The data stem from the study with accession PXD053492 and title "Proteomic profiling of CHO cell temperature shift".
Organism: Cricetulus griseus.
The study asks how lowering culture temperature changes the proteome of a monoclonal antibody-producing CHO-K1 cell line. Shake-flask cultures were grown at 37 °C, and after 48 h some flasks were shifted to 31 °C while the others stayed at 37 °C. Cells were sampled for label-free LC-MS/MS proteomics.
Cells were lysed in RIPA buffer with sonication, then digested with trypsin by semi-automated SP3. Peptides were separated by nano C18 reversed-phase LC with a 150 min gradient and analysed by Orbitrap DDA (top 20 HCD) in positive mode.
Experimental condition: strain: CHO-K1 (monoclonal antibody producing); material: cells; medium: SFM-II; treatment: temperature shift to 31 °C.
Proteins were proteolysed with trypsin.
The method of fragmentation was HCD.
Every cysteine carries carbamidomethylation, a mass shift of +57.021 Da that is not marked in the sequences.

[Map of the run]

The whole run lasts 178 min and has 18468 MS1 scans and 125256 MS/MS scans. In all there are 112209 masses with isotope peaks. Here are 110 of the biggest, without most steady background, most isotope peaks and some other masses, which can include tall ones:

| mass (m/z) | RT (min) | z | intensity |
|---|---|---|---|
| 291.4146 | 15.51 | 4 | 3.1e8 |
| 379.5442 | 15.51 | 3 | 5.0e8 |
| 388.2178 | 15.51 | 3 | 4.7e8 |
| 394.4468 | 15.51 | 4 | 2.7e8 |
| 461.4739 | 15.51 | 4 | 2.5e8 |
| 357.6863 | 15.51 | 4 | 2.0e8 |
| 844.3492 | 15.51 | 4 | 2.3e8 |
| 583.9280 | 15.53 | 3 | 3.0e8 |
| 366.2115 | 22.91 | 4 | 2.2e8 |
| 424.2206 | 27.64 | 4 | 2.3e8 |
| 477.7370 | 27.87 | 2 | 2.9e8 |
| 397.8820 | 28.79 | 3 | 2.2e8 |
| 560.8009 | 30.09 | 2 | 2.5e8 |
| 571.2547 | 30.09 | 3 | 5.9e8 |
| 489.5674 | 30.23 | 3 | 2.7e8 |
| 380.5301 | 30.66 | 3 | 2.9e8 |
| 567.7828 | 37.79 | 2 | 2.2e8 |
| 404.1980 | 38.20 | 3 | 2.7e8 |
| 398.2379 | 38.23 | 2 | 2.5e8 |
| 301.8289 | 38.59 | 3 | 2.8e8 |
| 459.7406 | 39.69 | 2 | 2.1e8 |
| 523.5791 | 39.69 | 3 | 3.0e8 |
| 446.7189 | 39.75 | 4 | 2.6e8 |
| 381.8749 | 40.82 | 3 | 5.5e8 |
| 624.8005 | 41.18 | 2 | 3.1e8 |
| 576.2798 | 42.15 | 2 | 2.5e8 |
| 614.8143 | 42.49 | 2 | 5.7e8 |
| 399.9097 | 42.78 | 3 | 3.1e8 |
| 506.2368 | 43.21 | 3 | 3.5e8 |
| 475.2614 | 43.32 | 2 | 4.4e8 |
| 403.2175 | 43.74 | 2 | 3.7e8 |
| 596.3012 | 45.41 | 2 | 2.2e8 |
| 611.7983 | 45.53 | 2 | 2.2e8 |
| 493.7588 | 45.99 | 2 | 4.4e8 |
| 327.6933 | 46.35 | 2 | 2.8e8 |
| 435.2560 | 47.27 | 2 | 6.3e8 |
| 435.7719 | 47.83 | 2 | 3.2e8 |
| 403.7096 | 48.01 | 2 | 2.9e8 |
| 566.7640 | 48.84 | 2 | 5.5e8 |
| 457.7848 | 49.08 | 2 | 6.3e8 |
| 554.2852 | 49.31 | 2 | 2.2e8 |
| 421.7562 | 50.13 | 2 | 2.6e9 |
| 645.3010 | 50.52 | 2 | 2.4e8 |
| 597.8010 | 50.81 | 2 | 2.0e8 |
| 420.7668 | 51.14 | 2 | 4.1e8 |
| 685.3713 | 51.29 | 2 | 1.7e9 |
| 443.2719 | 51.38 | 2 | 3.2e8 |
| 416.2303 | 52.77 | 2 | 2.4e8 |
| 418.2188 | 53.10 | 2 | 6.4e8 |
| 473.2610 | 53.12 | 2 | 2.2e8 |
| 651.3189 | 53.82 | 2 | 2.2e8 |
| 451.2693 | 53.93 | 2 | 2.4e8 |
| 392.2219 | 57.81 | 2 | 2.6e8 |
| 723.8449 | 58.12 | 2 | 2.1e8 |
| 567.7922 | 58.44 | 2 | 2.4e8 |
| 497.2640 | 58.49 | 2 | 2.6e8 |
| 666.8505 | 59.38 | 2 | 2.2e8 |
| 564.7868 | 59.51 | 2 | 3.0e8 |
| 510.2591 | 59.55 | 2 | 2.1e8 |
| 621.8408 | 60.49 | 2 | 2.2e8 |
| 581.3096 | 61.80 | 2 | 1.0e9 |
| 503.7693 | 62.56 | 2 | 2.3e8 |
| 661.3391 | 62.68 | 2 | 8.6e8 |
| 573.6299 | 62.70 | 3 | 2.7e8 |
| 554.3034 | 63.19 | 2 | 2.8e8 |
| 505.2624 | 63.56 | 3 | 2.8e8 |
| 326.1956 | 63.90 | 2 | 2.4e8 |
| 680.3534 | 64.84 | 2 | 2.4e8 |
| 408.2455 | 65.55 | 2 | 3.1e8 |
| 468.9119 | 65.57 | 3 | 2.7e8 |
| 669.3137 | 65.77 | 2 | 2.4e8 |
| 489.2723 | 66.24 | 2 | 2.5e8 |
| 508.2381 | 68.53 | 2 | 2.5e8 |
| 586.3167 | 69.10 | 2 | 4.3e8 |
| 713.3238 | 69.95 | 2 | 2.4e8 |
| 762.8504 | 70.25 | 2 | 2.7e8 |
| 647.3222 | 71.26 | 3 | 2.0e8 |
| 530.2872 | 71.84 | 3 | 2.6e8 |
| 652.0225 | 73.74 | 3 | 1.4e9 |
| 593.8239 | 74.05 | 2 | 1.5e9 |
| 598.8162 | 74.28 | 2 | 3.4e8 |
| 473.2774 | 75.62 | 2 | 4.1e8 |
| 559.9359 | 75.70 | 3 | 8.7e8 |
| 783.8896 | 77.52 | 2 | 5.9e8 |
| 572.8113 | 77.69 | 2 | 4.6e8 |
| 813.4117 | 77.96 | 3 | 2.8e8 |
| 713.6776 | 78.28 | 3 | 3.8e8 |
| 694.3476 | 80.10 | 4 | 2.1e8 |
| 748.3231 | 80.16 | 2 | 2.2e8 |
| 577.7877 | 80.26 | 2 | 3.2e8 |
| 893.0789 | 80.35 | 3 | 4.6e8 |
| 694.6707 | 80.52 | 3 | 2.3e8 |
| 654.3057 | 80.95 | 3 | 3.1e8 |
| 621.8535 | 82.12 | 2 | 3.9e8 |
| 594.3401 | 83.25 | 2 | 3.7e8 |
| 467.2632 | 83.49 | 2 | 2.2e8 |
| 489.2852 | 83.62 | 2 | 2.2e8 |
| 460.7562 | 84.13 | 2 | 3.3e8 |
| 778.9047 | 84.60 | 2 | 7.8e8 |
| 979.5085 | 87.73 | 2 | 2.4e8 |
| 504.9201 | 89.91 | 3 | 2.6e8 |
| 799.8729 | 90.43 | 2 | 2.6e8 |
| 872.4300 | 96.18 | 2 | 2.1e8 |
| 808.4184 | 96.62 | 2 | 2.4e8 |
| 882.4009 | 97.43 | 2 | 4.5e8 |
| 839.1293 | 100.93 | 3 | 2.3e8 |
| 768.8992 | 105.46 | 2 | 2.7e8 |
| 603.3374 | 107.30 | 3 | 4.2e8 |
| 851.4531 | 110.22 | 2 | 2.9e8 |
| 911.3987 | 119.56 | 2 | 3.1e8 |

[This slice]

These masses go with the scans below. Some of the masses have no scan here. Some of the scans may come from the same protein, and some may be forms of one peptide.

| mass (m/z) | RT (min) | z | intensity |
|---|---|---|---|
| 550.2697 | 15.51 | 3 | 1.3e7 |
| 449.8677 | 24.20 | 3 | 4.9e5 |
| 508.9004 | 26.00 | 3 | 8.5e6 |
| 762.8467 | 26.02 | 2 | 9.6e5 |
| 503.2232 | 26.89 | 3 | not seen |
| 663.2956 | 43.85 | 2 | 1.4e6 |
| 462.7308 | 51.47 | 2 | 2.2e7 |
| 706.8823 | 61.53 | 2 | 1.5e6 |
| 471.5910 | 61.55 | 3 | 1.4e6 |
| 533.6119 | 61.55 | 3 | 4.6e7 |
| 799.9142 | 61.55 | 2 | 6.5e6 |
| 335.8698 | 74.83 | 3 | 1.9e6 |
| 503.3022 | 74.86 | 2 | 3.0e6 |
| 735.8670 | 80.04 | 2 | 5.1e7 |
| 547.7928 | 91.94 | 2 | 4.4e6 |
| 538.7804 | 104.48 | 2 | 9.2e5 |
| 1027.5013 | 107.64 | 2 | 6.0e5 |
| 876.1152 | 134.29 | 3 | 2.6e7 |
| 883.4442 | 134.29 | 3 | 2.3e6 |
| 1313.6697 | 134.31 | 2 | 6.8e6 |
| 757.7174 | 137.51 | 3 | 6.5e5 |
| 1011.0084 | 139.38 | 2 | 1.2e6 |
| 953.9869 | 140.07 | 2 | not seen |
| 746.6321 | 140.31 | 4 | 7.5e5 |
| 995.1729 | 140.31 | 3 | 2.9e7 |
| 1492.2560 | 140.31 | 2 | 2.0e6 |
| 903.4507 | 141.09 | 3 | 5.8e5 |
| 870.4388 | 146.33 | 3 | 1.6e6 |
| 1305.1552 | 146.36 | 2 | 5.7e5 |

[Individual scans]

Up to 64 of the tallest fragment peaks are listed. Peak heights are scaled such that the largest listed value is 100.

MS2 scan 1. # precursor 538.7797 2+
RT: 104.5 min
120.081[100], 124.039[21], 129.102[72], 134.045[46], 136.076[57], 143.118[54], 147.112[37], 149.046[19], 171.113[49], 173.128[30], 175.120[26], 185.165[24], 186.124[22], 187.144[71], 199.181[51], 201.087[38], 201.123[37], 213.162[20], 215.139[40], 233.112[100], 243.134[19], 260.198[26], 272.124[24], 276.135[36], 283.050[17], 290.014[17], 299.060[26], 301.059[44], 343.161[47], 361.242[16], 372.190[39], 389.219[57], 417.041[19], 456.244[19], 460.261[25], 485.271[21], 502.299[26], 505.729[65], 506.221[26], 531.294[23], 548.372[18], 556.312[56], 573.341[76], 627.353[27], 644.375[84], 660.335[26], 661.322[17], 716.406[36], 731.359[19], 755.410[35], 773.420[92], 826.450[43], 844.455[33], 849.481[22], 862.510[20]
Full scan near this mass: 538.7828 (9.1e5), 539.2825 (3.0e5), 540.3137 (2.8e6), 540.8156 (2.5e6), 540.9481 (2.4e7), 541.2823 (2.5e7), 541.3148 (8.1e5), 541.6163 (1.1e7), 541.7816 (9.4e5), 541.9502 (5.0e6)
Match: QFLLAAEAVD
ID confidence: firm
From: Protein disulfide-isomerase (P4HB, Q8R4U2)
Peak labels: y2 (233.112), Imm-F (120.081), b7 (773.420), b6 (644.375), b5 (573.341), b3 (389.219), b5-NH3 (556.312), int. AV-CO (143.118), int. AV (171.113), int. AAEA (343.161), y1 (134.045), b8-H2O (826.450), b3-NH3 (372.190), int. AE (201.087), b2 (276.135), b7-H2O (755.410), b8 (844.455), b6-NH3 (627.353), b4 (502.299), int. AAE (272.124), b4-NH3 (485.271)

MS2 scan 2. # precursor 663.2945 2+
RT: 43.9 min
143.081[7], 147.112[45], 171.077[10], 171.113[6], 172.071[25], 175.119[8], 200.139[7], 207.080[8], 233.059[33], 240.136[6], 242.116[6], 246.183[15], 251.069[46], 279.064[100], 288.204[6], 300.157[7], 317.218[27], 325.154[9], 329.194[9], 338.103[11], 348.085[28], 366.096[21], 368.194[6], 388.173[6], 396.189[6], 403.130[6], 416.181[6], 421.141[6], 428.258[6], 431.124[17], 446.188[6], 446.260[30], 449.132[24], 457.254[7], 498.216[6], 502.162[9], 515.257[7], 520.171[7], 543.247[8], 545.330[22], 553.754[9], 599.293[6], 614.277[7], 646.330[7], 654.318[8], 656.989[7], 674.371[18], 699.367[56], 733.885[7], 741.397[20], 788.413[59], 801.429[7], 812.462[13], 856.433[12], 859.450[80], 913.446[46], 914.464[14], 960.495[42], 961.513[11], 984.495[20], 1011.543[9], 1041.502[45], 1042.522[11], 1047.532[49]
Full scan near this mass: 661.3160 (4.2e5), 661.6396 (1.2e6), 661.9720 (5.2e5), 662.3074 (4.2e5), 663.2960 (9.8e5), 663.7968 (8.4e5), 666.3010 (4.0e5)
Match: M[+31.9898]DSTANEVEAVK
ID confidence: good
From: Protein disulfide-isomerase (P4HB, Q8R4U2)
Peak labels: b2 (279.064), y8 (859.450), y7 (788.413), y10 (1047.532), a2 (251.069), y1 (147.112), y9 (960.495), y4 (446.260), b3-H2O (348.085), y3 (317.218), b4-H2O (449.132), y5 (545.330), b3 (366.096), y6 (674.371), y2 (246.183), a3 (338.103), b5-H2O (520.171), int. VEA (300.157), int. AV (171.113)

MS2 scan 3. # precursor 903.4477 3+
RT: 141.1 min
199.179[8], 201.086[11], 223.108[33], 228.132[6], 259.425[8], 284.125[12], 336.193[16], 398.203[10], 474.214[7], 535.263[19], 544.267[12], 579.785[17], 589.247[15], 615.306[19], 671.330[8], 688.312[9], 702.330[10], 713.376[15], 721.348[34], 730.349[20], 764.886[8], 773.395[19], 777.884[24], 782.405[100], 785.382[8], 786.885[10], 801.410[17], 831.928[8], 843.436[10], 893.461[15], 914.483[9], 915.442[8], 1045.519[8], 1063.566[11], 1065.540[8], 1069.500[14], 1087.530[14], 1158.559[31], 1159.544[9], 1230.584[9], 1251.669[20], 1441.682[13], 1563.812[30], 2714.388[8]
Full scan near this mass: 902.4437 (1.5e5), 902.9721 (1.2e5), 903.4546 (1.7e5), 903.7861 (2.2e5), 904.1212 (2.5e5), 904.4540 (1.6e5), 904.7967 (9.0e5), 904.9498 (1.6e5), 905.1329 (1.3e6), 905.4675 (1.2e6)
Match: TGPAATTLSDTAAAETLIDSSEVAVIGF
ID confidence: good
From: Protein disulfide-isomerase (P4HB, Q8R4U2)
Peak labels: b9-H2O (782.405), y2 (223.108), b13 (1158.559), y3 (336.193), b8 (713.376), b12-H2O (1069.500), b12 (1087.530), b16-H2O (1441.682), b5 (398.203), b10 (915.442), a3 (228.132)

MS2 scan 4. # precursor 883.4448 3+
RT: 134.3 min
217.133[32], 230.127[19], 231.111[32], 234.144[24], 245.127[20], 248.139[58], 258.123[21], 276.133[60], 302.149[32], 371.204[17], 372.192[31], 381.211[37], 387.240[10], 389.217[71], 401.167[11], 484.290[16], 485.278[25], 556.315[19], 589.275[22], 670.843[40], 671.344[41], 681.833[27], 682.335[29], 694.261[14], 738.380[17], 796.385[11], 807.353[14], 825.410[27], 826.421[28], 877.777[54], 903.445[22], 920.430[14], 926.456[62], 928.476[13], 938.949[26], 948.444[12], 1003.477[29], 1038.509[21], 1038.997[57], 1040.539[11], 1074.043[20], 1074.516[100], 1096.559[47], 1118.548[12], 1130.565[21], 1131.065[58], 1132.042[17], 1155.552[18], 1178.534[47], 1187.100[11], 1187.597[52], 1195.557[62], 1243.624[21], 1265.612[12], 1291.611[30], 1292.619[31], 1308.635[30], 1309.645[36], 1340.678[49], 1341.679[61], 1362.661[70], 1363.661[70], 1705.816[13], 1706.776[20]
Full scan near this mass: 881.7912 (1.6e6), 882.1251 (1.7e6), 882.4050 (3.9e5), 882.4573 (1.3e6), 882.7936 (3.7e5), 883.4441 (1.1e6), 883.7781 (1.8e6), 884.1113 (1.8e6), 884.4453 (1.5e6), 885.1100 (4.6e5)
Relative to scan 1, this peptide measures about 1571.77 Da heavier. The peaks in common include that scan's b2 and b3. Moved by the same mass: that scan's y1 to 1705.816 (y16 here).
Match: QFLLAAEAVDDIPFGITSNSGVFSK with a sodium ion in place of a proton (+21.982 Da); the site is not settled
ID confidence: good
From: Protein disulfide-isomerase (P4HB, Q8R4U2)
Peak labels: b3 (389.217), b11 (1195.557), y9 (926.456), y13 isotope (1341.679), b2 (276.133), a2 (248.139), prec-NH3^3 (877.777), y13 (1340.678), b11-NH3 (1178.534), y11 (1096.559), y13^2 isotope (671.344), y13^2 (670.843), y3 (381.211), b12 isotope (1309.645), int. PFG (302.149), int. PF-CO (217.133), b3-NH3 (372.192), b12-NH3 isotope (1292.619), b12 (1308.635), b12-NH3 (1291.611), y8 (825.410), b4-NH3 (485.278), y2 (234.144), y12 (1243.624), y20^2 (1038.509), b2-H2O (258.123), y22^2 (1130.565), int. PF (245.127), b5-NH3 (556.315), b3-H2O (371.204), y7 (738.380), b4-H2O (484.290), y16 (1705.816), y23^2 (1187.100)

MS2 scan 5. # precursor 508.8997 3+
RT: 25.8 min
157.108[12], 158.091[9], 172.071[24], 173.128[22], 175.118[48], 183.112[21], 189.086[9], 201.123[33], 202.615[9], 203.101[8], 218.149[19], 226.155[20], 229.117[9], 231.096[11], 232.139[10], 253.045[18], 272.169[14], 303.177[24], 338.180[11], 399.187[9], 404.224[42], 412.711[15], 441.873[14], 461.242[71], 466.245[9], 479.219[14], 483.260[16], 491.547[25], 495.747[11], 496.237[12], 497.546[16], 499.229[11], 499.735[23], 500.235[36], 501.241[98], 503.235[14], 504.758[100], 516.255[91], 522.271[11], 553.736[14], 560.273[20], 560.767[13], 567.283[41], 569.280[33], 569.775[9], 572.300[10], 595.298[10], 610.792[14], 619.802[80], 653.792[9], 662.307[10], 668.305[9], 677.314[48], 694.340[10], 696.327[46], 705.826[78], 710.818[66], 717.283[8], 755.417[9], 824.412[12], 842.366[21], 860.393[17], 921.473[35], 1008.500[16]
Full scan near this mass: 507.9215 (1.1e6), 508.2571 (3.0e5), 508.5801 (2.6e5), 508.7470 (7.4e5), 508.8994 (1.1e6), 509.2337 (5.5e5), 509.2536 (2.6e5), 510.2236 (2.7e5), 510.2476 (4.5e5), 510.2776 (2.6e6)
Match: NGDTESPKEYTAGR
ID confidence: firm
From: a variant or close relative of Protein disulfide-isomerase (P4HB, Q8R4U2)
Peak labels: y9^2 (504.758), y11^2 (619.802), y13^2 (705.826), y8^2 (461.242), y1 (175.118), y12^2 (677.314), y6 (696.327), y4 (404.224), y5 (567.283), y8 (921.473), y10^2 (569.280), y3 (303.177), b2 (172.071), y10-H2O^2 (560.273), int. PK (226.155), y9 (1008.500), y7^2 (412.711), y11-H2O^2 (610.792), y10-NH3^2 (560.767), y1-H2O (157.108), y9-H2O^2 (495.747), int. TE (231.096), y2 (232.139), y1-NH3 (158.091), y12-H2O^2 (668.305), y4^2 (202.615), int. TE-CO (203.101)

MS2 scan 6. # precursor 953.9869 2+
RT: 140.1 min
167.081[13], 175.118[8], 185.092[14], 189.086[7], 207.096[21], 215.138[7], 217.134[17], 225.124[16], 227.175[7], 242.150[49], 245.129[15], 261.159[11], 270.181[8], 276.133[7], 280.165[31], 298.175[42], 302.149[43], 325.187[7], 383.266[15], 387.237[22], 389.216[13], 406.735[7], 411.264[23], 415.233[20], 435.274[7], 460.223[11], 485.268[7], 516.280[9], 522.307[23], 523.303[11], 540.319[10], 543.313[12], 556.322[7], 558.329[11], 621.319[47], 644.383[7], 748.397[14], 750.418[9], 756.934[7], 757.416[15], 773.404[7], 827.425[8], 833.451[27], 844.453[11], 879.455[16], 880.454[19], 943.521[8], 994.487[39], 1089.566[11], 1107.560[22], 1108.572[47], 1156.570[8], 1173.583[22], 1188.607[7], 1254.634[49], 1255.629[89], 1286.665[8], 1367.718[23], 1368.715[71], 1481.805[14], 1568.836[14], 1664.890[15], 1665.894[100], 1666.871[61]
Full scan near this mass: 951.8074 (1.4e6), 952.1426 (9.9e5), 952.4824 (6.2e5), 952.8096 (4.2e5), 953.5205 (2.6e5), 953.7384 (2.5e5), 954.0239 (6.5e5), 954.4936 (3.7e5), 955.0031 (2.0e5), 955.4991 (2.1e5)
Against scan 1, the neutral mass is about 830.41 Da heavier. Shared peaks include that scan's b2, b3, b6 and b8.
Match: QFLLAAEAVDDIPFGITS
ID confidence: good
From: Protein disulfide-isomerase (P4HB, Q8R4U2)
Peak labels: y6 (621.319), b11 (1173.583), y2 (207.096), b3 (389.216), b8 (844.453), b8-NH3 (827.425), b11-NH3 (1156.570), b12 (1286.665), b9 (943.521), y2-H2O (189.086), b2 (276.133), b5-NH3 (556.322), b4-NH3 (485.268), b6 (644.383)

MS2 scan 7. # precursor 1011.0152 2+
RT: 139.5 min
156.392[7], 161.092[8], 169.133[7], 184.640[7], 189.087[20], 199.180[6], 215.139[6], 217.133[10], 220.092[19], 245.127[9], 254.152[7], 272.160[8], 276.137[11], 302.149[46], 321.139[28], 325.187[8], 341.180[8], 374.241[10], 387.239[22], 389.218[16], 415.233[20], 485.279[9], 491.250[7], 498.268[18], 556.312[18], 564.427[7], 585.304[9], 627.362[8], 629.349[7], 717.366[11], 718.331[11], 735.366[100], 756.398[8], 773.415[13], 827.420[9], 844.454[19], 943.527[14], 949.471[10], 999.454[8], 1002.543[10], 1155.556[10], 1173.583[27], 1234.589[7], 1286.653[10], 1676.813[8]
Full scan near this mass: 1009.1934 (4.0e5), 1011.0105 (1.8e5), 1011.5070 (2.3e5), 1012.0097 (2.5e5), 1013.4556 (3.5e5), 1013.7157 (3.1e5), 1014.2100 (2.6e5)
Compared with scan 6, this peptide measures about 114.06 Da heavier. The peaks in common include scan 6's b2, b3, b8, b9, b11 and b12. Shifted by that mass: scan 6's y6 to 735.366 (y7 here).
Match: QFLLAAEAVDDIPFGITSN
ID confidence: firm
From: Protein disulfide-isomerase (P4HB, Q8R4U2)
Peak labels: y7 (735.366), int. PFG (302.149), y3 (321.139), b11 (1173.583), int. IPFG (415.233), int. TS (189.087), b8 (844.454), y2 (220.092), b5-NH3 (556.312), b3 (389.218), b9 (943.527), b7 (773.415), b2 (276.137), y7-H2O (717.366), y7-NH3 (718.331), int. FLL (374.241), b11-H2O (1155.556), b12 (1286.653), int. PF-CO (217.133), b8-NH3 (827.420), int. PF (245.127), b4-NH3 (485.279), b7-NH3 (756.398), b6-NH3 (627.362), int. TS-CO (161.092), int. GIT (272.160), y5 (491.250), int. IT (215.139)

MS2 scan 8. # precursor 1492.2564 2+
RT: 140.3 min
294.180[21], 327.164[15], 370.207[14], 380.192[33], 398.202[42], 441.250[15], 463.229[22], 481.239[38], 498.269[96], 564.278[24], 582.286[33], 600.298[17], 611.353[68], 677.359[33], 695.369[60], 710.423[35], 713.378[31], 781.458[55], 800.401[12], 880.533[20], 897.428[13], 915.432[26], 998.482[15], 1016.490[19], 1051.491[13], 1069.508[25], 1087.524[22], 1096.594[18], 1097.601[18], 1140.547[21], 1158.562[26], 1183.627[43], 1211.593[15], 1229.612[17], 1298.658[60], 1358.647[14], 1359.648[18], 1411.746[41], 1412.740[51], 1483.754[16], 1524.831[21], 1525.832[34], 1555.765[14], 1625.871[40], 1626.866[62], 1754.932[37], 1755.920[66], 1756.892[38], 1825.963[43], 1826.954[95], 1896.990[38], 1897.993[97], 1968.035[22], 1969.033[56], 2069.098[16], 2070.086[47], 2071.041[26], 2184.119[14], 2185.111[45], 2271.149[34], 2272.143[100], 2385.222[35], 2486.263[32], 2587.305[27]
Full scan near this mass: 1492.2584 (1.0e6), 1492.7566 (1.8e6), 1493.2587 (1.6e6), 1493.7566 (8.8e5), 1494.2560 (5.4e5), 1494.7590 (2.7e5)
Relative to scan 3, this peptide measures about 275.18 Da heavier. Recurring here: that scan's b5, b8, b10, b12 and b13.
Match: TGPAATTLSDTAAAETLIDSSEVAVIGFFK
ID confidence: firm
From: Protein disulfide-isomerase (P4HB, Q8R4U2)
Peak labels: y4 (498.269), y5 (611.353), y15 isotope (1626.866), y12 (1298.658), b8-H2O (695.369), y7 (781.458), y13 isotope (1412.740), y11 (1183.627), y17 (1825.963), b5 (398.202), y13 (1411.746), y15 (1625.871), b6-H2O (481.239), y18 (1896.990), y16 (1754.932), y6 (710.423), y14 isotope (1525.832), y22 (2271.149), b5-H2O (380.192), b7-H2O (582.286), b26 (2486.263), b8 (713.378), b10 (915.432), b13 (1158.562), b12-H2O (1069.508), b12 (1087.524), y19 (1968.035), y2 (294.180), y14 (1524.831), b13-H2O (1140.547), y8 (880.533), b11 (1016.490), y10 isotope (1097.601), y10 (1096.594), b15 isotope (1359.648), b7 (600.298), b14 (1229.612), y20 (2069.098), prec-NH3^2 (1483.754), b14-H2O (1211.593), b4 (327.164), b11-H2O (998.482), y3 (441.250), y21 (2184.119), a5 (370.207), b15 (1358.647), b10-H2O (897.428), b9 (800.401)

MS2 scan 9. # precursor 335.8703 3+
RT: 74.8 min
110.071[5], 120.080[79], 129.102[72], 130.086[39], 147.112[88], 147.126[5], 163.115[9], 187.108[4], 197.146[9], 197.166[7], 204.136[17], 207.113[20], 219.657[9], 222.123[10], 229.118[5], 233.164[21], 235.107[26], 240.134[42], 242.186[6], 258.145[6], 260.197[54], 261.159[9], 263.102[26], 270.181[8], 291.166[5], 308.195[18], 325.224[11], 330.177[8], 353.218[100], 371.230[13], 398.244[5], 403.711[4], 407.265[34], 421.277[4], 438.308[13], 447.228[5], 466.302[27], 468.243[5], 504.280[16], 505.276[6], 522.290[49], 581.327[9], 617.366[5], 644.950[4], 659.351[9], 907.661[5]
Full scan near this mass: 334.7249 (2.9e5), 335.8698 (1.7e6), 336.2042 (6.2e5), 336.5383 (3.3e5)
Match: EKLLDFIK
ID confidence: firm
From: Protein disulfide-isomerase (P4HB, Q8R4U2)
Peak labels: b3-H2O (353.218), y1 (147.112), Imm-F (120.080), y1-H2O (129.102), y2 (260.197), y4 (522.290), b2-H2O (240.134), y1-NH3 (130.086), y3 (407.265), b4-H2O (466.302), int. DF-CO (235.107), int. DF (263.102), int. FI-CO (233.164), y3^2 (204.136), y4-H2O (504.280), b3 (371.230), int. FI (261.159), b5-H2O (581.327), y2-H2O (242.186), b2 (258.145), y5-H2O (617.366), b5-H2O^2 (291.166), int. LD (229.118)

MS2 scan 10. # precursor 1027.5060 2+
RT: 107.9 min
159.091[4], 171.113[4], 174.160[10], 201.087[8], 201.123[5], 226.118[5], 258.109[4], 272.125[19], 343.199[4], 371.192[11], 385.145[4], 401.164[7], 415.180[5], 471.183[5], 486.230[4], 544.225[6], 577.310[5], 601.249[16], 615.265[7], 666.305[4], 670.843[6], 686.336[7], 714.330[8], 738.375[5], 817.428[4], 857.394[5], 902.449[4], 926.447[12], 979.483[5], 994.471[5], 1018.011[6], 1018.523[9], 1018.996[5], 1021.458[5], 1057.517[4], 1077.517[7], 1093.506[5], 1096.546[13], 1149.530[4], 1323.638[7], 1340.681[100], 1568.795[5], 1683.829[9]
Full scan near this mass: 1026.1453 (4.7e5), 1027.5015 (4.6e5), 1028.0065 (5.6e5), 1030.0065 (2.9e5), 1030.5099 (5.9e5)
Compared with scan 4, the neutral mass is about 594.32 Da lighter. The peaks in common include scan 4's y7, y9, y11, y13 and y13^2. Moved by the same mass: that scan's b11 to 601.249 (b6 here), b12 to 714.330 (b7 here).
Match: AEAVDDIPFGITSNSGVFSK
ID confidence: good
From: Protein disulfide-isomerase (P4HB, Q8R4U2)
Peak labels: y13 (1340.681), b3 (272.125), b6 (601.249), y11 (1096.546), y9 (926.447), b4 (371.192), y16 (1683.829), b2 (201.087), b7 (714.330), a7 (686.336), int. AVDD (401.164), y13-NH3 (1323.638), y13^2 (670.843), int. EAVD (415.180), prec-NH3^2 (1018.996), y15 (1568.795), y7 (738.375), int. AV (171.113), a4 (343.199)

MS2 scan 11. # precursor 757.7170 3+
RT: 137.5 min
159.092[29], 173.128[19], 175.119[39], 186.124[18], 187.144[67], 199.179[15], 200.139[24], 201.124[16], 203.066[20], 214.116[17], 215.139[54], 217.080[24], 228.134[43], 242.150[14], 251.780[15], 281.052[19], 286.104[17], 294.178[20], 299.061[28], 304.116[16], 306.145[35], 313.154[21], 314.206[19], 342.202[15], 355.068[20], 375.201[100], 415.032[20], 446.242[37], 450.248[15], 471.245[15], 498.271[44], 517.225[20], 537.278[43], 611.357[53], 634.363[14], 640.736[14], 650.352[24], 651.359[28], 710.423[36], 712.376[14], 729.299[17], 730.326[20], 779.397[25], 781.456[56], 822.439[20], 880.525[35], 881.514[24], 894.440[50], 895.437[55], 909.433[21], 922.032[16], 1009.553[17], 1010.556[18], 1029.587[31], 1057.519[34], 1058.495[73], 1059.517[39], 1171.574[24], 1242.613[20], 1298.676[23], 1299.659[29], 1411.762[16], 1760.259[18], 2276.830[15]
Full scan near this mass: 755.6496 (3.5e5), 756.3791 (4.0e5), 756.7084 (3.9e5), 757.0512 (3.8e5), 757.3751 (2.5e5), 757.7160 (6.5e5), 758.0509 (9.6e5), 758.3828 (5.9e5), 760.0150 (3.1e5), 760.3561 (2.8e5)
Compared with scan 8, this peptide measures about 712.37 Da lighter. Recurring here: scan 8's y2, y4, y5, y6, y7, y8, y12 and y13. Moved by the same mass: that scan's b10 to 203.066 (b2 here), b11 to 304.116 (b3 here).
Match: SDTAAAETLIDSSEVAVIGFFK
ID confidence: firm
From: Protein disulfide-isomerase (P4HB, Q8R4U2)
Peak labels: y7 (781.456), y5 (611.357), y4 (498.271), y6 (710.423), y8 (880.525), y12 (1298.676), b6 (517.225), b2 (203.066), y2 (294.178), y9 isotope (1010.556), int. AAA (214.116), b3-H2O (286.104), y9 (1009.553), b8-H2O (729.299), y13 (1411.762), b3 (304.116), int. LID (342.202)

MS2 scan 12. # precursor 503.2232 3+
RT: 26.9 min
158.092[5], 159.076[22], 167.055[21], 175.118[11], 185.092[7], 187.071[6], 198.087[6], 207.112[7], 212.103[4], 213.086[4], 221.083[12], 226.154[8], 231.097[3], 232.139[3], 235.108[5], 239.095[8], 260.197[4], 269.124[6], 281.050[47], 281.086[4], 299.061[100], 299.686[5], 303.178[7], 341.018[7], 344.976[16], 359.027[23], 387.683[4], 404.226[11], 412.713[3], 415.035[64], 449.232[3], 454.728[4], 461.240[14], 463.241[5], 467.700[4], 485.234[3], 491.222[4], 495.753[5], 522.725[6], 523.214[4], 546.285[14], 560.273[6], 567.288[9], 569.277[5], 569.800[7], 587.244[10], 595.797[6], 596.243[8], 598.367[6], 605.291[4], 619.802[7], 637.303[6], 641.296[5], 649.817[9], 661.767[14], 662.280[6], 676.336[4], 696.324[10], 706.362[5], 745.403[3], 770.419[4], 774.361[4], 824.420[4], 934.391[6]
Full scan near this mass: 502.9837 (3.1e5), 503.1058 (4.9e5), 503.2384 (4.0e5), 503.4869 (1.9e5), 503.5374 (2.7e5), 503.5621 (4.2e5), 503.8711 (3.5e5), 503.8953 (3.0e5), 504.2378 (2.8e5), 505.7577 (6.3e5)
Against scan 5, the neutral mass is about 17.03 Da lighter. Recurring here: scan 5's y3, y4, y5, y6, y7^2, y8^2, y10^2 and y11^2.
Match: N[-17.0265]GDTESPKEYTAGR
ID confidence: fair
From: a variant or close relative of Protein disulfide-isomerase (P4HB, Q8R4U2), if the peptide is right
Peak labels: y8^2 (461.240), y4 (404.226), y1 (175.118), y6 (696.324), y5 (567.288), y3 (303.178), y11^2 (619.802), y10-H2O^2 (560.273), y10^2 (569.277), y9-H2O^2 (495.753), y1-NH3 (158.092), y7 (824.420), y7^2 (412.713), y2 (232.139)

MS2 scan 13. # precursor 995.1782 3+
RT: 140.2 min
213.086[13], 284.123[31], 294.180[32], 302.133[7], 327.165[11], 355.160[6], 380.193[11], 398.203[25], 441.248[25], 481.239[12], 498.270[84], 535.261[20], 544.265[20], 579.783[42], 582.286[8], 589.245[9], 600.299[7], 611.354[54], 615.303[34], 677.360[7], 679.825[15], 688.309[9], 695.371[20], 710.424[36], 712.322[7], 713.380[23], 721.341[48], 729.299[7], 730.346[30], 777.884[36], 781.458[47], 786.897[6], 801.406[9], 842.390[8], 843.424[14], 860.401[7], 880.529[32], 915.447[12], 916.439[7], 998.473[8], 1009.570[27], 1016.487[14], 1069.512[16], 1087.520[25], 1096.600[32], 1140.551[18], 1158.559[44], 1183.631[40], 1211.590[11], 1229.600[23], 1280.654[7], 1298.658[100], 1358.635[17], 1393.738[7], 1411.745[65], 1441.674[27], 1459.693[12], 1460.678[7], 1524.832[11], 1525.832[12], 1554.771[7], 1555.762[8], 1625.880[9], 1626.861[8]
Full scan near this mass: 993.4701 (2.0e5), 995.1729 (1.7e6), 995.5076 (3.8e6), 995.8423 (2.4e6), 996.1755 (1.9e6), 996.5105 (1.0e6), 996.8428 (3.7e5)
The same neutral mass as scan 8, at another charge and at about the same time. The peaks in common include that scan's y7, y8, y10, y11, y12, y13, y14 and y15.
Match: TGPAATTLSDTAAAETLIDSSEVAVIGFFK
ID confidence: firm
From: Protein disulfide-isomerase (P4HB, Q8R4U2)
Peak labels: y12 (1298.658), y4 (498.270), y13 (1411.745), y5 (611.354), y7 (781.458), b13 (1158.559), y11 (1183.631), y6 (710.424), y10 (1096.600), y8 (880.529), y2 (294.180), int. AET-H2O (284.123), y9 (1009.570), b16-H2O (1441.674), y3 (441.248), b12 (1087.520), b5 (398.203), b14 (1229.600), b8 (713.380), b8-H2O (695.371), b13-H2O (1140.551), b15 (1358.635), b12-H2O (1069.512), b11 (1016.487), b16 (1459.693), b10 (915.447), y14 isotope (1525.832), b6-H2O (481.239), y14 (1524.832), b14-H2O (1211.590), b5-H2O (380.193), b4 (327.165), y15 (1625.880), b7-H2O (582.286), b11-H2O (998.473), b17-H2O isotope (1555.762), b17-H2O (1554.771), y13-H2O (1393.738), y12-H2O (1280.654), int. AET (302.133), b7 (600.299)

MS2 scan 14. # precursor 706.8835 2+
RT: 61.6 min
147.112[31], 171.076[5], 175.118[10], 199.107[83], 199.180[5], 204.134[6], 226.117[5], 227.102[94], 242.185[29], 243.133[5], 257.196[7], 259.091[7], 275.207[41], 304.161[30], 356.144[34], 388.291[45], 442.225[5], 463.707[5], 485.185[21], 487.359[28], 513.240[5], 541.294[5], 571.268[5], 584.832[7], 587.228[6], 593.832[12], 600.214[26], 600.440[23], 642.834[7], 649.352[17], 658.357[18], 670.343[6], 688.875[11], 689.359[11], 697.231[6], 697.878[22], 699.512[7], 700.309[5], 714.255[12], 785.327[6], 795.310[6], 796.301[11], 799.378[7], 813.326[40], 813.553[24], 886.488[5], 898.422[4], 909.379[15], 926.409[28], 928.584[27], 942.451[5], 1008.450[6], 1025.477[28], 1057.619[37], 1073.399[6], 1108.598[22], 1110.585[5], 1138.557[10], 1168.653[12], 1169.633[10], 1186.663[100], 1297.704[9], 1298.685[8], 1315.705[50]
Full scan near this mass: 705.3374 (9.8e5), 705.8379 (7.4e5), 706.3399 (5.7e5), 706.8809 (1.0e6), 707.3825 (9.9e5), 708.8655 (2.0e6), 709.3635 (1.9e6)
Match: PEEEDNVLVLKK
ID confidence: firm
From: Protein disulfide-isomerase (P4HB, Q8R4U2)
Peak labels: y10 (1186.663), b2 (227.102), a2 (199.107), y11 (1315.705), y3 (388.291), y2 (275.207), b7 (813.326), y9 (1057.619), b3 (356.144), y1 (147.112), int. LK (242.185), b8 (926.409), y4 (487.359), b9 (1025.477), y8 (928.584), b5 (600.214), y7 (813.553), y5 (600.440), prec-H2O^2 (697.878), b4 (485.185), y11^2 (658.357), y11-H2O^2 (649.352), b8-NH3 (909.379), y10-H2O (1168.653), b6 (714.255), y10^2 (593.832), b7-NH3 (796.301), y10-NH3 (1169.633), b10 (1138.557), y11-H2O (1297.704), y11-NH3 (1298.685), y2-H2O (257.196), y6 (699.512), y10-H2O^2 (584.832), int. EE (259.091), b6-NH3 (697.231), a7 (785.327), b9-NH3 (1008.450), b7-H2O (795.310), int. DNVL (442.225)

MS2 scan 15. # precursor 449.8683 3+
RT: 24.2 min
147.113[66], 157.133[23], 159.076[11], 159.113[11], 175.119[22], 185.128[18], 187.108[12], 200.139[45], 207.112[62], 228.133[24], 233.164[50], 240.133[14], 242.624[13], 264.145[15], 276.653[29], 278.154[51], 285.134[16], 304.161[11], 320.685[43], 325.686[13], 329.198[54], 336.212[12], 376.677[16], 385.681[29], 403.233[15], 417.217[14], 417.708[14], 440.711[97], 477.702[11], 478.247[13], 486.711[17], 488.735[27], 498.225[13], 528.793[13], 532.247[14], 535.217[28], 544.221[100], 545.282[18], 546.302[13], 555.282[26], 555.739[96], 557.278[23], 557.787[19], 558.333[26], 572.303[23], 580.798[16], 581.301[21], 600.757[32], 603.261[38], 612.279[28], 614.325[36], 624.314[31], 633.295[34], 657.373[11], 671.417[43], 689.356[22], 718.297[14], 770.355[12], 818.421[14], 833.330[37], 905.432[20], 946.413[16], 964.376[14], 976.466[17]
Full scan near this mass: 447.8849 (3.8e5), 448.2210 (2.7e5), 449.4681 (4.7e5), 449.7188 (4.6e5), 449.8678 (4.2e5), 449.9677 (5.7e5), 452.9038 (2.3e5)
Match: FIDSDHTDNQR
ID confidence: firm
From: Protein disulfide-isomerase (P4HB, Q8R4U2)
Peak labels: y9^2 (544.221), a2 (233.164), y5 (633.295), y6^2 (385.681), y9-H2O^2 (535.217), y1 (175.119), y8^2 (486.711), y6-H2O^2 (376.677), y3 (417.217), y4 (532.247), y6 (770.355), y8-H2O^2 (477.702)

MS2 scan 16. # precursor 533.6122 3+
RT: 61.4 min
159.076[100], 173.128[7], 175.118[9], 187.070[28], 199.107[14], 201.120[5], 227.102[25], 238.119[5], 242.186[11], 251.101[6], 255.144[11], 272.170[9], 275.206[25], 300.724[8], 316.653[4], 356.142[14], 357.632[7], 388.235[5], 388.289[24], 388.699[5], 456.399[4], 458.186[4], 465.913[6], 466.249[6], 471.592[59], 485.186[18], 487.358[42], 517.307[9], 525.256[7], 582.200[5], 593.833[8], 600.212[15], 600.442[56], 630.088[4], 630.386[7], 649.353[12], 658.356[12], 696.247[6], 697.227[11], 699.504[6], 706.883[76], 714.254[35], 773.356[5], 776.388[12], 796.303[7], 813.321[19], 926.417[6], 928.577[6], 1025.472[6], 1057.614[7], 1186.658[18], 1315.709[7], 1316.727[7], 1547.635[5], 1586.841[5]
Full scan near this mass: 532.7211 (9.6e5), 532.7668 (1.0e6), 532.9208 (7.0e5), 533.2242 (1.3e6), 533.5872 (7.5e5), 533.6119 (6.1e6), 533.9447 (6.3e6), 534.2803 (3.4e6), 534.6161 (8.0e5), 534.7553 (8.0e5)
Compared with scan 14, the neutral mass is about 186.06 Da heavier. The two peak together, so the shorter may have broken off the longer in the ion source. The peaks in common include that scan's y5, y6, y8, y9, y10, y10^2, y11 and y11^2.
Match: DAPEEEDNVLVLKK
ID confidence: firm
From: Protein disulfide-isomerase (P4HB, Q8R4U2)
Peak labels: a2 (159.076), y12^2 (706.883), y12^3 (471.592), y5 (600.442), y4 (487.358), int. PEEEDN (714.254), b2 (187.070), int. PE (227.102), y2 (275.206), y3 (388.289), y10 (1186.658), int. PEEE (485.186), int. PEEED (600.212), int. PE-CO (199.107), int. PEE (356.142), y11-H2O^2 (649.353), y11^2 (658.356), int. LK (242.186), y10^2 (593.833), y5^2 (300.724), y9 (1057.614), y11 (1315.709), y6 (699.504), y8 (928.577), int. EDNV (458.186)

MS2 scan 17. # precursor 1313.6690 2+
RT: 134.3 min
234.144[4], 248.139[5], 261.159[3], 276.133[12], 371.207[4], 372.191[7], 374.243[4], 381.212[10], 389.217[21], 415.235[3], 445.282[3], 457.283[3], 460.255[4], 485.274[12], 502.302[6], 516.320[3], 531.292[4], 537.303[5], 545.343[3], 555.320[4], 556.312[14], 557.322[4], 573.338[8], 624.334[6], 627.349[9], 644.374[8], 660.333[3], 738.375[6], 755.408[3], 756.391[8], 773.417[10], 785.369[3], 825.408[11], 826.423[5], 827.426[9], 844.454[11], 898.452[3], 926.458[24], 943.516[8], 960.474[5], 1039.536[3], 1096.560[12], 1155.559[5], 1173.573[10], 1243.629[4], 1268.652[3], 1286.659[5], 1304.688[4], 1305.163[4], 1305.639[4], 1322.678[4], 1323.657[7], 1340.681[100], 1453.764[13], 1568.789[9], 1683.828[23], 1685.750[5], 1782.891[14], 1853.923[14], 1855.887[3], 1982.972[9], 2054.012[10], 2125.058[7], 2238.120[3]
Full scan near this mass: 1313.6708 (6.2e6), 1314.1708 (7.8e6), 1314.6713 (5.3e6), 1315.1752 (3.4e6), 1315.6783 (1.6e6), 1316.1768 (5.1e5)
Compared with scan 4, this peptide measures about 21.99 Da lighter. Shared peaks include scan 4's y2, y3, y7, y8, y9, y11, y12 and y13. Moved by the same mass: that scan's b11 to 1173.573, b12 to 1286.659, y16 to 1683.828.
Match: QFLLAAEAVDDIPFGITSNSGVFSK
ID confidence: firm
From: Protein disulfide-isomerase (P4HB, Q8R4U2)
Peak labels: y13 (1340.681), y9 (926.458), y16 (1683.828), b3 (389.217), b5-NH3 (556.312), y17 (1782.891), y18 (1853.923), y14 (1453.764), b4-NH3 (485.274), y11 (1096.560), b2 (276.133), y8 (825.408), b8 (844.454), b7 (773.417), y20 (2054.012), y3 (381.212), b11 (1173.573), b6-NH3 (627.349), y15 (1568.789), y19 (1982.972), b8-NH3 (827.426), b5 (573.338), b6 (644.374), b9 (943.516), b7-NH3 (756.391), y21 (2125.058), y13-NH3 (1323.657), b3-NH3 (372.191), y7 (738.375), b4 (502.302), y6 (624.334), b11-H2O (1155.559), y5 (537.303), a2 (248.139), b12 (1286.659), y2 (234.144), prec-NH3^2 (1305.163), y13-H2O (1322.678), b3-H2O (371.207), y12 (1243.629), int. FLL (374.243), b7-H2O (755.408), int. IPFG (415.235), y10 (1039.536), int. FLLA (445.282), b12-H2O (1268.652), int. FL (261.159), a5 (545.343), y22 (2238.120)

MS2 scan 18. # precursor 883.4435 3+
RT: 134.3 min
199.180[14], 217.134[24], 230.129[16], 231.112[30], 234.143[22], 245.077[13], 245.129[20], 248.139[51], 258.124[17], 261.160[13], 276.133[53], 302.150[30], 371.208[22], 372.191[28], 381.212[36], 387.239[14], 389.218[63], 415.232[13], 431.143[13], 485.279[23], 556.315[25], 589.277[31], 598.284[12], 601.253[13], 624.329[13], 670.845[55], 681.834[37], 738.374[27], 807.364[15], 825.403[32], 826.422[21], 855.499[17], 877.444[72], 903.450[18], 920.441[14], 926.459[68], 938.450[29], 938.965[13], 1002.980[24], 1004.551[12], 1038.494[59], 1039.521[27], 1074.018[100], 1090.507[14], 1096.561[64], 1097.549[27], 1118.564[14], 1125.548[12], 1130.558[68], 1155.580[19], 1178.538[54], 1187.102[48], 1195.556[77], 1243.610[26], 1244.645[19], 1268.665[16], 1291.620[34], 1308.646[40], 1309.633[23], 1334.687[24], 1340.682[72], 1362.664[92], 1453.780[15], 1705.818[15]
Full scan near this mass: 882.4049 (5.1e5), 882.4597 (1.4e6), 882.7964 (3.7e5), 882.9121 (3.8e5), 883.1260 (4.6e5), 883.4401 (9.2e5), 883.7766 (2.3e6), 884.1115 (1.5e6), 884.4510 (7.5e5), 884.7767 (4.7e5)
Same precursor as scan 4 and at about the same time. A modification may sit on another residue here, which would move the fragments between the two sites. Shared peaks include scan 4's y11, y12, y13, y13^2, y16, y20^2, y22^2 and y23^2.
Match: QFLLAAEAVDDIPFGITSNSGVFSK and a sodium ion in place of a proton (+21.982 Da), position not fixed by the fragments
ID confidence: good
From: Protein disulfide-isomerase (P4HB, Q8R4U2)
Peak labels: y21^2 (1074.018), b11 (1195.556), y13 (1340.682), prec-H2O^3 (877.444), y22^2 (1130.558), y9 (926.459), y11 (1096.561), b3 (389.218), y20^2 (1038.494), y13^2 (670.845), b11-NH3 (1178.538), b2 (276.133), a2 (248.139), y23^2 (1187.102), b12 (1308.646), y3 (381.212), b12-NH3 (1291.620), y8 (825.403), int. PFG (302.150), y18^2 (938.450), b3-NH3 (372.191), y7 (738.374), y12 (1243.610), b5-NH3 (556.315), y19^2 (1002.980), int. PF-CO (217.134), b4-NH3 (485.279), b3-H2O (371.208), y2 (234.143), int. PF (245.129), b2-H2O (258.124), y16 (1705.818), y14 (1453.780), y6 (624.329), int. FL (261.160), int. IPFG (415.232)

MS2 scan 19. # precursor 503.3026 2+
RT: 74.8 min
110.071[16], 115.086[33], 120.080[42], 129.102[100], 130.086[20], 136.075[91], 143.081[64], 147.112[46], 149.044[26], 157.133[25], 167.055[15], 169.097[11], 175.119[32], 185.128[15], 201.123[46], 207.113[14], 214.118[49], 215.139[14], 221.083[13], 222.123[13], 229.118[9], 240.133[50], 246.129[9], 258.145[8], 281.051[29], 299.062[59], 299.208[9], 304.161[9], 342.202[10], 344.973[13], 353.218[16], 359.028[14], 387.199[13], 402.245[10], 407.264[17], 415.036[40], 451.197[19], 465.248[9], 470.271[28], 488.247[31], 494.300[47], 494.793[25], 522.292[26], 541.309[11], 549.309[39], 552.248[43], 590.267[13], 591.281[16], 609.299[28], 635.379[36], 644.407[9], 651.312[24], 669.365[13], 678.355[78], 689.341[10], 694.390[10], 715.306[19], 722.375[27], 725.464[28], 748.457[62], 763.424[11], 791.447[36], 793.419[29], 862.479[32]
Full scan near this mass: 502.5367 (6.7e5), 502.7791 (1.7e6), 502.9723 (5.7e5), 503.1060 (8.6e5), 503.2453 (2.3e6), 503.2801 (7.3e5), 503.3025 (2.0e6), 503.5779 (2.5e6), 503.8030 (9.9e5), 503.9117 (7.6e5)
Same neutral mass as scan 9, at another charge and at about the same time. Recurring here: that scan's b2, y1, y3 and y4.
Match: EKLLDFIK
ID confidence: firm
From: Protein disulfide-isomerase (P4HB, Q8R4U2)
Peak labels: y1-H2O (129.102), y6 (748.457), b2-H2O (240.133), prec-H2O^2 (494.300), y1 (147.112), Imm-F (120.080), y5 (635.379), y4 (522.292), prec-NH3^2 (494.793), y1-NH3 (130.086), y3 (407.264), b3-H2O (353.218), int. LLD (342.202), b2 (258.145)
Likely also present: DIVHSGLAYTM[+15.9949]ER/3 at m/z 503.24, with y1 (175.119), b2 (229.118), y2 (304.161), y3 (451.197), b4 (465.248), y4 (552.248), b6 (609.299), y5 (715.306), b8 (793.419)

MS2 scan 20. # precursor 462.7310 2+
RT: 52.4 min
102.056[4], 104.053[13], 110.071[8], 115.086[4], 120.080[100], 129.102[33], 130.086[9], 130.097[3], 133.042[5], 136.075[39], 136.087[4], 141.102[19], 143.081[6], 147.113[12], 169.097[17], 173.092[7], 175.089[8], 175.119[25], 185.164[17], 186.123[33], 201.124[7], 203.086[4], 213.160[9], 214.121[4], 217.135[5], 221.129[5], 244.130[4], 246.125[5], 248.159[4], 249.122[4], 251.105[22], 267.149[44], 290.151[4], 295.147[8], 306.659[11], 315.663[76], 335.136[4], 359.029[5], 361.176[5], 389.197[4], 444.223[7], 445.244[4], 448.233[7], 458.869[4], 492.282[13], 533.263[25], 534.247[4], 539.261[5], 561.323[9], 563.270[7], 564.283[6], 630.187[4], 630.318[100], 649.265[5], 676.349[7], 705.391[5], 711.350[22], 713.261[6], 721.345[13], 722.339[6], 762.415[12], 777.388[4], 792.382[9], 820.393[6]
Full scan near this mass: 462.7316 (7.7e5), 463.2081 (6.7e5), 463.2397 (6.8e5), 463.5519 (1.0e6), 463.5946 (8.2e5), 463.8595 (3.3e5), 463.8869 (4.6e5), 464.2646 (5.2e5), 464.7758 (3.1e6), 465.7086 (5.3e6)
Match: FFPATADR
ID confidence: firm
From: Protein disulfide-isomerase (P4HB, Q8R4U2)
Peak labels: Imm-F (120.080), y6 (630.318), y6^2 (315.663), a2 (267.149), y5 (533.263), y1 (175.119), int. PA-CO (141.102), int. PA (169.097), y6-H2O^2 (306.659), b2 (295.147), int. AT (173.092), y4-H2O (444.223), b5 (564.283), y2 (290.151), y7^2 (389.197), int. ATA (244.130), y7 (777.388)

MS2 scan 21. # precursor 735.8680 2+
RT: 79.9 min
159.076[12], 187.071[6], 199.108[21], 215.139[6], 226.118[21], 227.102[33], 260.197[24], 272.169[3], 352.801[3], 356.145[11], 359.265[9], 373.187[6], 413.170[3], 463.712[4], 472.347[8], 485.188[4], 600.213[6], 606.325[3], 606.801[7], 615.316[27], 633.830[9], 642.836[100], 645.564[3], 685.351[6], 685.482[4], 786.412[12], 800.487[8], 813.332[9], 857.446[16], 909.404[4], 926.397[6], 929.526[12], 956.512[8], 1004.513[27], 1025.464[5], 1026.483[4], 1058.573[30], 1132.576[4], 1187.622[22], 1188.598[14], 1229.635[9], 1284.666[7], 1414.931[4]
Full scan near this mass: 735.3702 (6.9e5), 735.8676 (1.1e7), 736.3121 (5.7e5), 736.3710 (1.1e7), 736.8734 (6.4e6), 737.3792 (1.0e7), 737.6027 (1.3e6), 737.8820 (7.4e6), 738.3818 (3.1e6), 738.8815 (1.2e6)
Compared with scan 16, the neutral mass is about 128.09 Da lighter. The peaks in common include that scan's b2. Shifted by that mass: scan 16's y3 to 260.197 (y2 here), y4 to 359.265 (y3 here), y5 to 472.347 (y4 here), y8 to 800.487 (y7 here), y9 to 929.526 (y8 here).
Match: DAPEEEDNVLVLK
ID confidence: firm
From: Protein disulfide-isomerase (P4HB, Q8R4U2)
Peak labels: y11^2 (642.836), int. PE (227.102), y9 (1058.573), y2 (260.197), y10 (1187.622), int. PE-CO (199.108), y8 (929.526), a2 (159.076), int. PEE (356.145), y3 (359.265), y11-H2O^2 (633.830), y7 (800.487), y4 (472.347), y11 (1284.666), int. PEEED (600.213), b2 (187.071), int. PEEE (485.188), b4 (413.170)

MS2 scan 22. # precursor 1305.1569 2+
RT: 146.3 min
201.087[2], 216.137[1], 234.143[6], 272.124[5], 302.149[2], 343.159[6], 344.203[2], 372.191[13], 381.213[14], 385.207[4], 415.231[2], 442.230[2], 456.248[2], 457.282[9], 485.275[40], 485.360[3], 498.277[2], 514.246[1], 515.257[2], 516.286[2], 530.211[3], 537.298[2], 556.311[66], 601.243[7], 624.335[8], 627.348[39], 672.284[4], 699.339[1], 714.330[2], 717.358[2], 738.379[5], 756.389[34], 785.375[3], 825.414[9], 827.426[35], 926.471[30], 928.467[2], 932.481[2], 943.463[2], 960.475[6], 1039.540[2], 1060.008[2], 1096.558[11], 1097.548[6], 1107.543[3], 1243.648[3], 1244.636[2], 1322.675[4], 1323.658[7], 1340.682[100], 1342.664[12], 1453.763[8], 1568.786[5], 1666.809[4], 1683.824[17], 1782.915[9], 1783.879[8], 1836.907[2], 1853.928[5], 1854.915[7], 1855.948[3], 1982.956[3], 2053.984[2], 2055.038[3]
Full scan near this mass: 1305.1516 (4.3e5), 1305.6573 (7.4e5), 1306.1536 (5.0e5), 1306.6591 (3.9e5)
Compared with scan 17, the neutral mass is about 17.02 Da lighter. Shared peaks include that scan's y13, y14, y15, y16, y17, y18, y19 and y20. Shifted by that mass: scan 17's b3 to 372.191, b4 to 485.275, b5 to 556.311, b6 to 627.348, b7 to 756.389.
Match: [-17.0265]-QFLLAAEAVDDIPFGITSNSGVFSK
ID confidence: firm
From: Protein disulfide-isomerase (P4HB, Q8R4U2)
Peak labels: y13 (1340.682), b5 (556.311), b4 (485.275), b6 (627.348), b8 (827.426), b7 (756.389), y9 (926.471), y16 (1683.824), y3 (381.213), b3 (372.191), y11 (1096.558), y8 (825.414), a4 (457.282), y17 (1782.915), y6 (624.335), y14 (1453.763), y13-NH3 (1323.658), b18-NH3 (1854.915), int. AAEA (343.159), y2 (234.143), y18 (1853.928), y15 (1568.786), int. AAE (272.124), y7 (738.379), y13-H2O (1322.675), int. LAAE (385.207), b16-NH3 (1666.809), y19 (1982.956), y12 (1243.648), int. AE (201.087), int. PFG (302.149), y10 (1039.540), y5 (537.298), int. IPFG (415.231), y20 (2053.984), y18-NH3 (1836.907), y2-H2O (216.137)

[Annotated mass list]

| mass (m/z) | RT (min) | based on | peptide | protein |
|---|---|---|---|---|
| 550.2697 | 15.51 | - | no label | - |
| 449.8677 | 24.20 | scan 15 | FIDSDHTDNQR | P4HB |
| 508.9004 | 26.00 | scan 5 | NGDTESPKEYTAGR | a variant or close relative of P4HB |
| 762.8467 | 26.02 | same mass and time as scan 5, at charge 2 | NGDTESPKEYTAGR | a variant or close relative of P4HB |
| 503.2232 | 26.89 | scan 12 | N[-17.0265]GDTESPKEYTAGR (uncertain) | a variant or close relative of P4HB, if the peptide is right |
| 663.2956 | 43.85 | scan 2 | M[+31.9898]DSTANEVEAVK | P4HB |
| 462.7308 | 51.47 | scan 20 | FFPATADR | P4HB |
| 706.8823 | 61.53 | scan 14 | PEEEDNVLVLKK | P4HB |
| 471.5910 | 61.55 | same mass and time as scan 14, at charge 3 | PEEEDNVLVLKK | P4HB |
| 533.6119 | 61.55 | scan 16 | DAPEEEDNVLVLKK | P4HB |
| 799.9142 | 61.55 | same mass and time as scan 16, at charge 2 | DAPEEEDNVLVLKK | P4HB |
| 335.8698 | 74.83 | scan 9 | EKLLDFIK | P4HB |
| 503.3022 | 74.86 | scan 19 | EKLLDFIK | P4HB |
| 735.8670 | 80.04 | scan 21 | DAPEEEDNVLVLK | P4HB |
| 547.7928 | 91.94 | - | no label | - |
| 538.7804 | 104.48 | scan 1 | QFLLAAEAVD | P4HB |
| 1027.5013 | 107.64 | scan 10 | AEAVDDIPFGITSNSGVFSK | P4HB |
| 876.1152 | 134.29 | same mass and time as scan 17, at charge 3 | QFLLAAEAVDDIPFGITSNSGVFSK | P4HB |
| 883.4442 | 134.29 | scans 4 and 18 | QFLLAAEAVDDIPFGITSNSGVFSK + a sodium ion in place of a proton (+21.982 Da) (site open) | P4HB |
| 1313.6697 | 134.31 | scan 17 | QFLLAAEAVDDIPFGITSNSGVFSK | P4HB |
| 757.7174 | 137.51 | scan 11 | SDTAAAETLIDSSEVAVIGFFK | P4HB |
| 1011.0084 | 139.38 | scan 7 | QFLLAAEAVDDIPFGITSN | P4HB |
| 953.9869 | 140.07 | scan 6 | QFLLAAEAVDDIPFGITS | P4HB |
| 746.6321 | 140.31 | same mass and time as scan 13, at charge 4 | TGPAATTLSDTAAAETLIDSSEVAVIGFFK | P4HB |
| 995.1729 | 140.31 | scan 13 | TGPAATTLSDTAAAETLIDSSEVAVIGFFK | P4HB |
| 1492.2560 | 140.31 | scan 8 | TGPAATTLSDTAAAETLIDSSEVAVIGFFK | P4HB |
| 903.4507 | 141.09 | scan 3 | TGPAATTLSDTAAAETLIDSSEVAVIGF | P4HB |
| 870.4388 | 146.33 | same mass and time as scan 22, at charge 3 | [-17.0265]-QFLLAAEAVDDIPFGITSNSGVFSK | P4HB |
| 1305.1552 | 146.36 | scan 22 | [-17.0265]-QFLLAAEAVDDIPFGITSNSGVFSK | P4HB |

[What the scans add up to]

- Scans 1, 2, 3, 4, 5, 6, 7, 8, 9, 10, 11, 13, 14, 15, 16, 17, 18, 19, 20, 21 and 22: 16 peptides of Protein disulfide-isomerase (P4HB, Q8R4U2) or of its close relatives. Scan 12 may belong here too.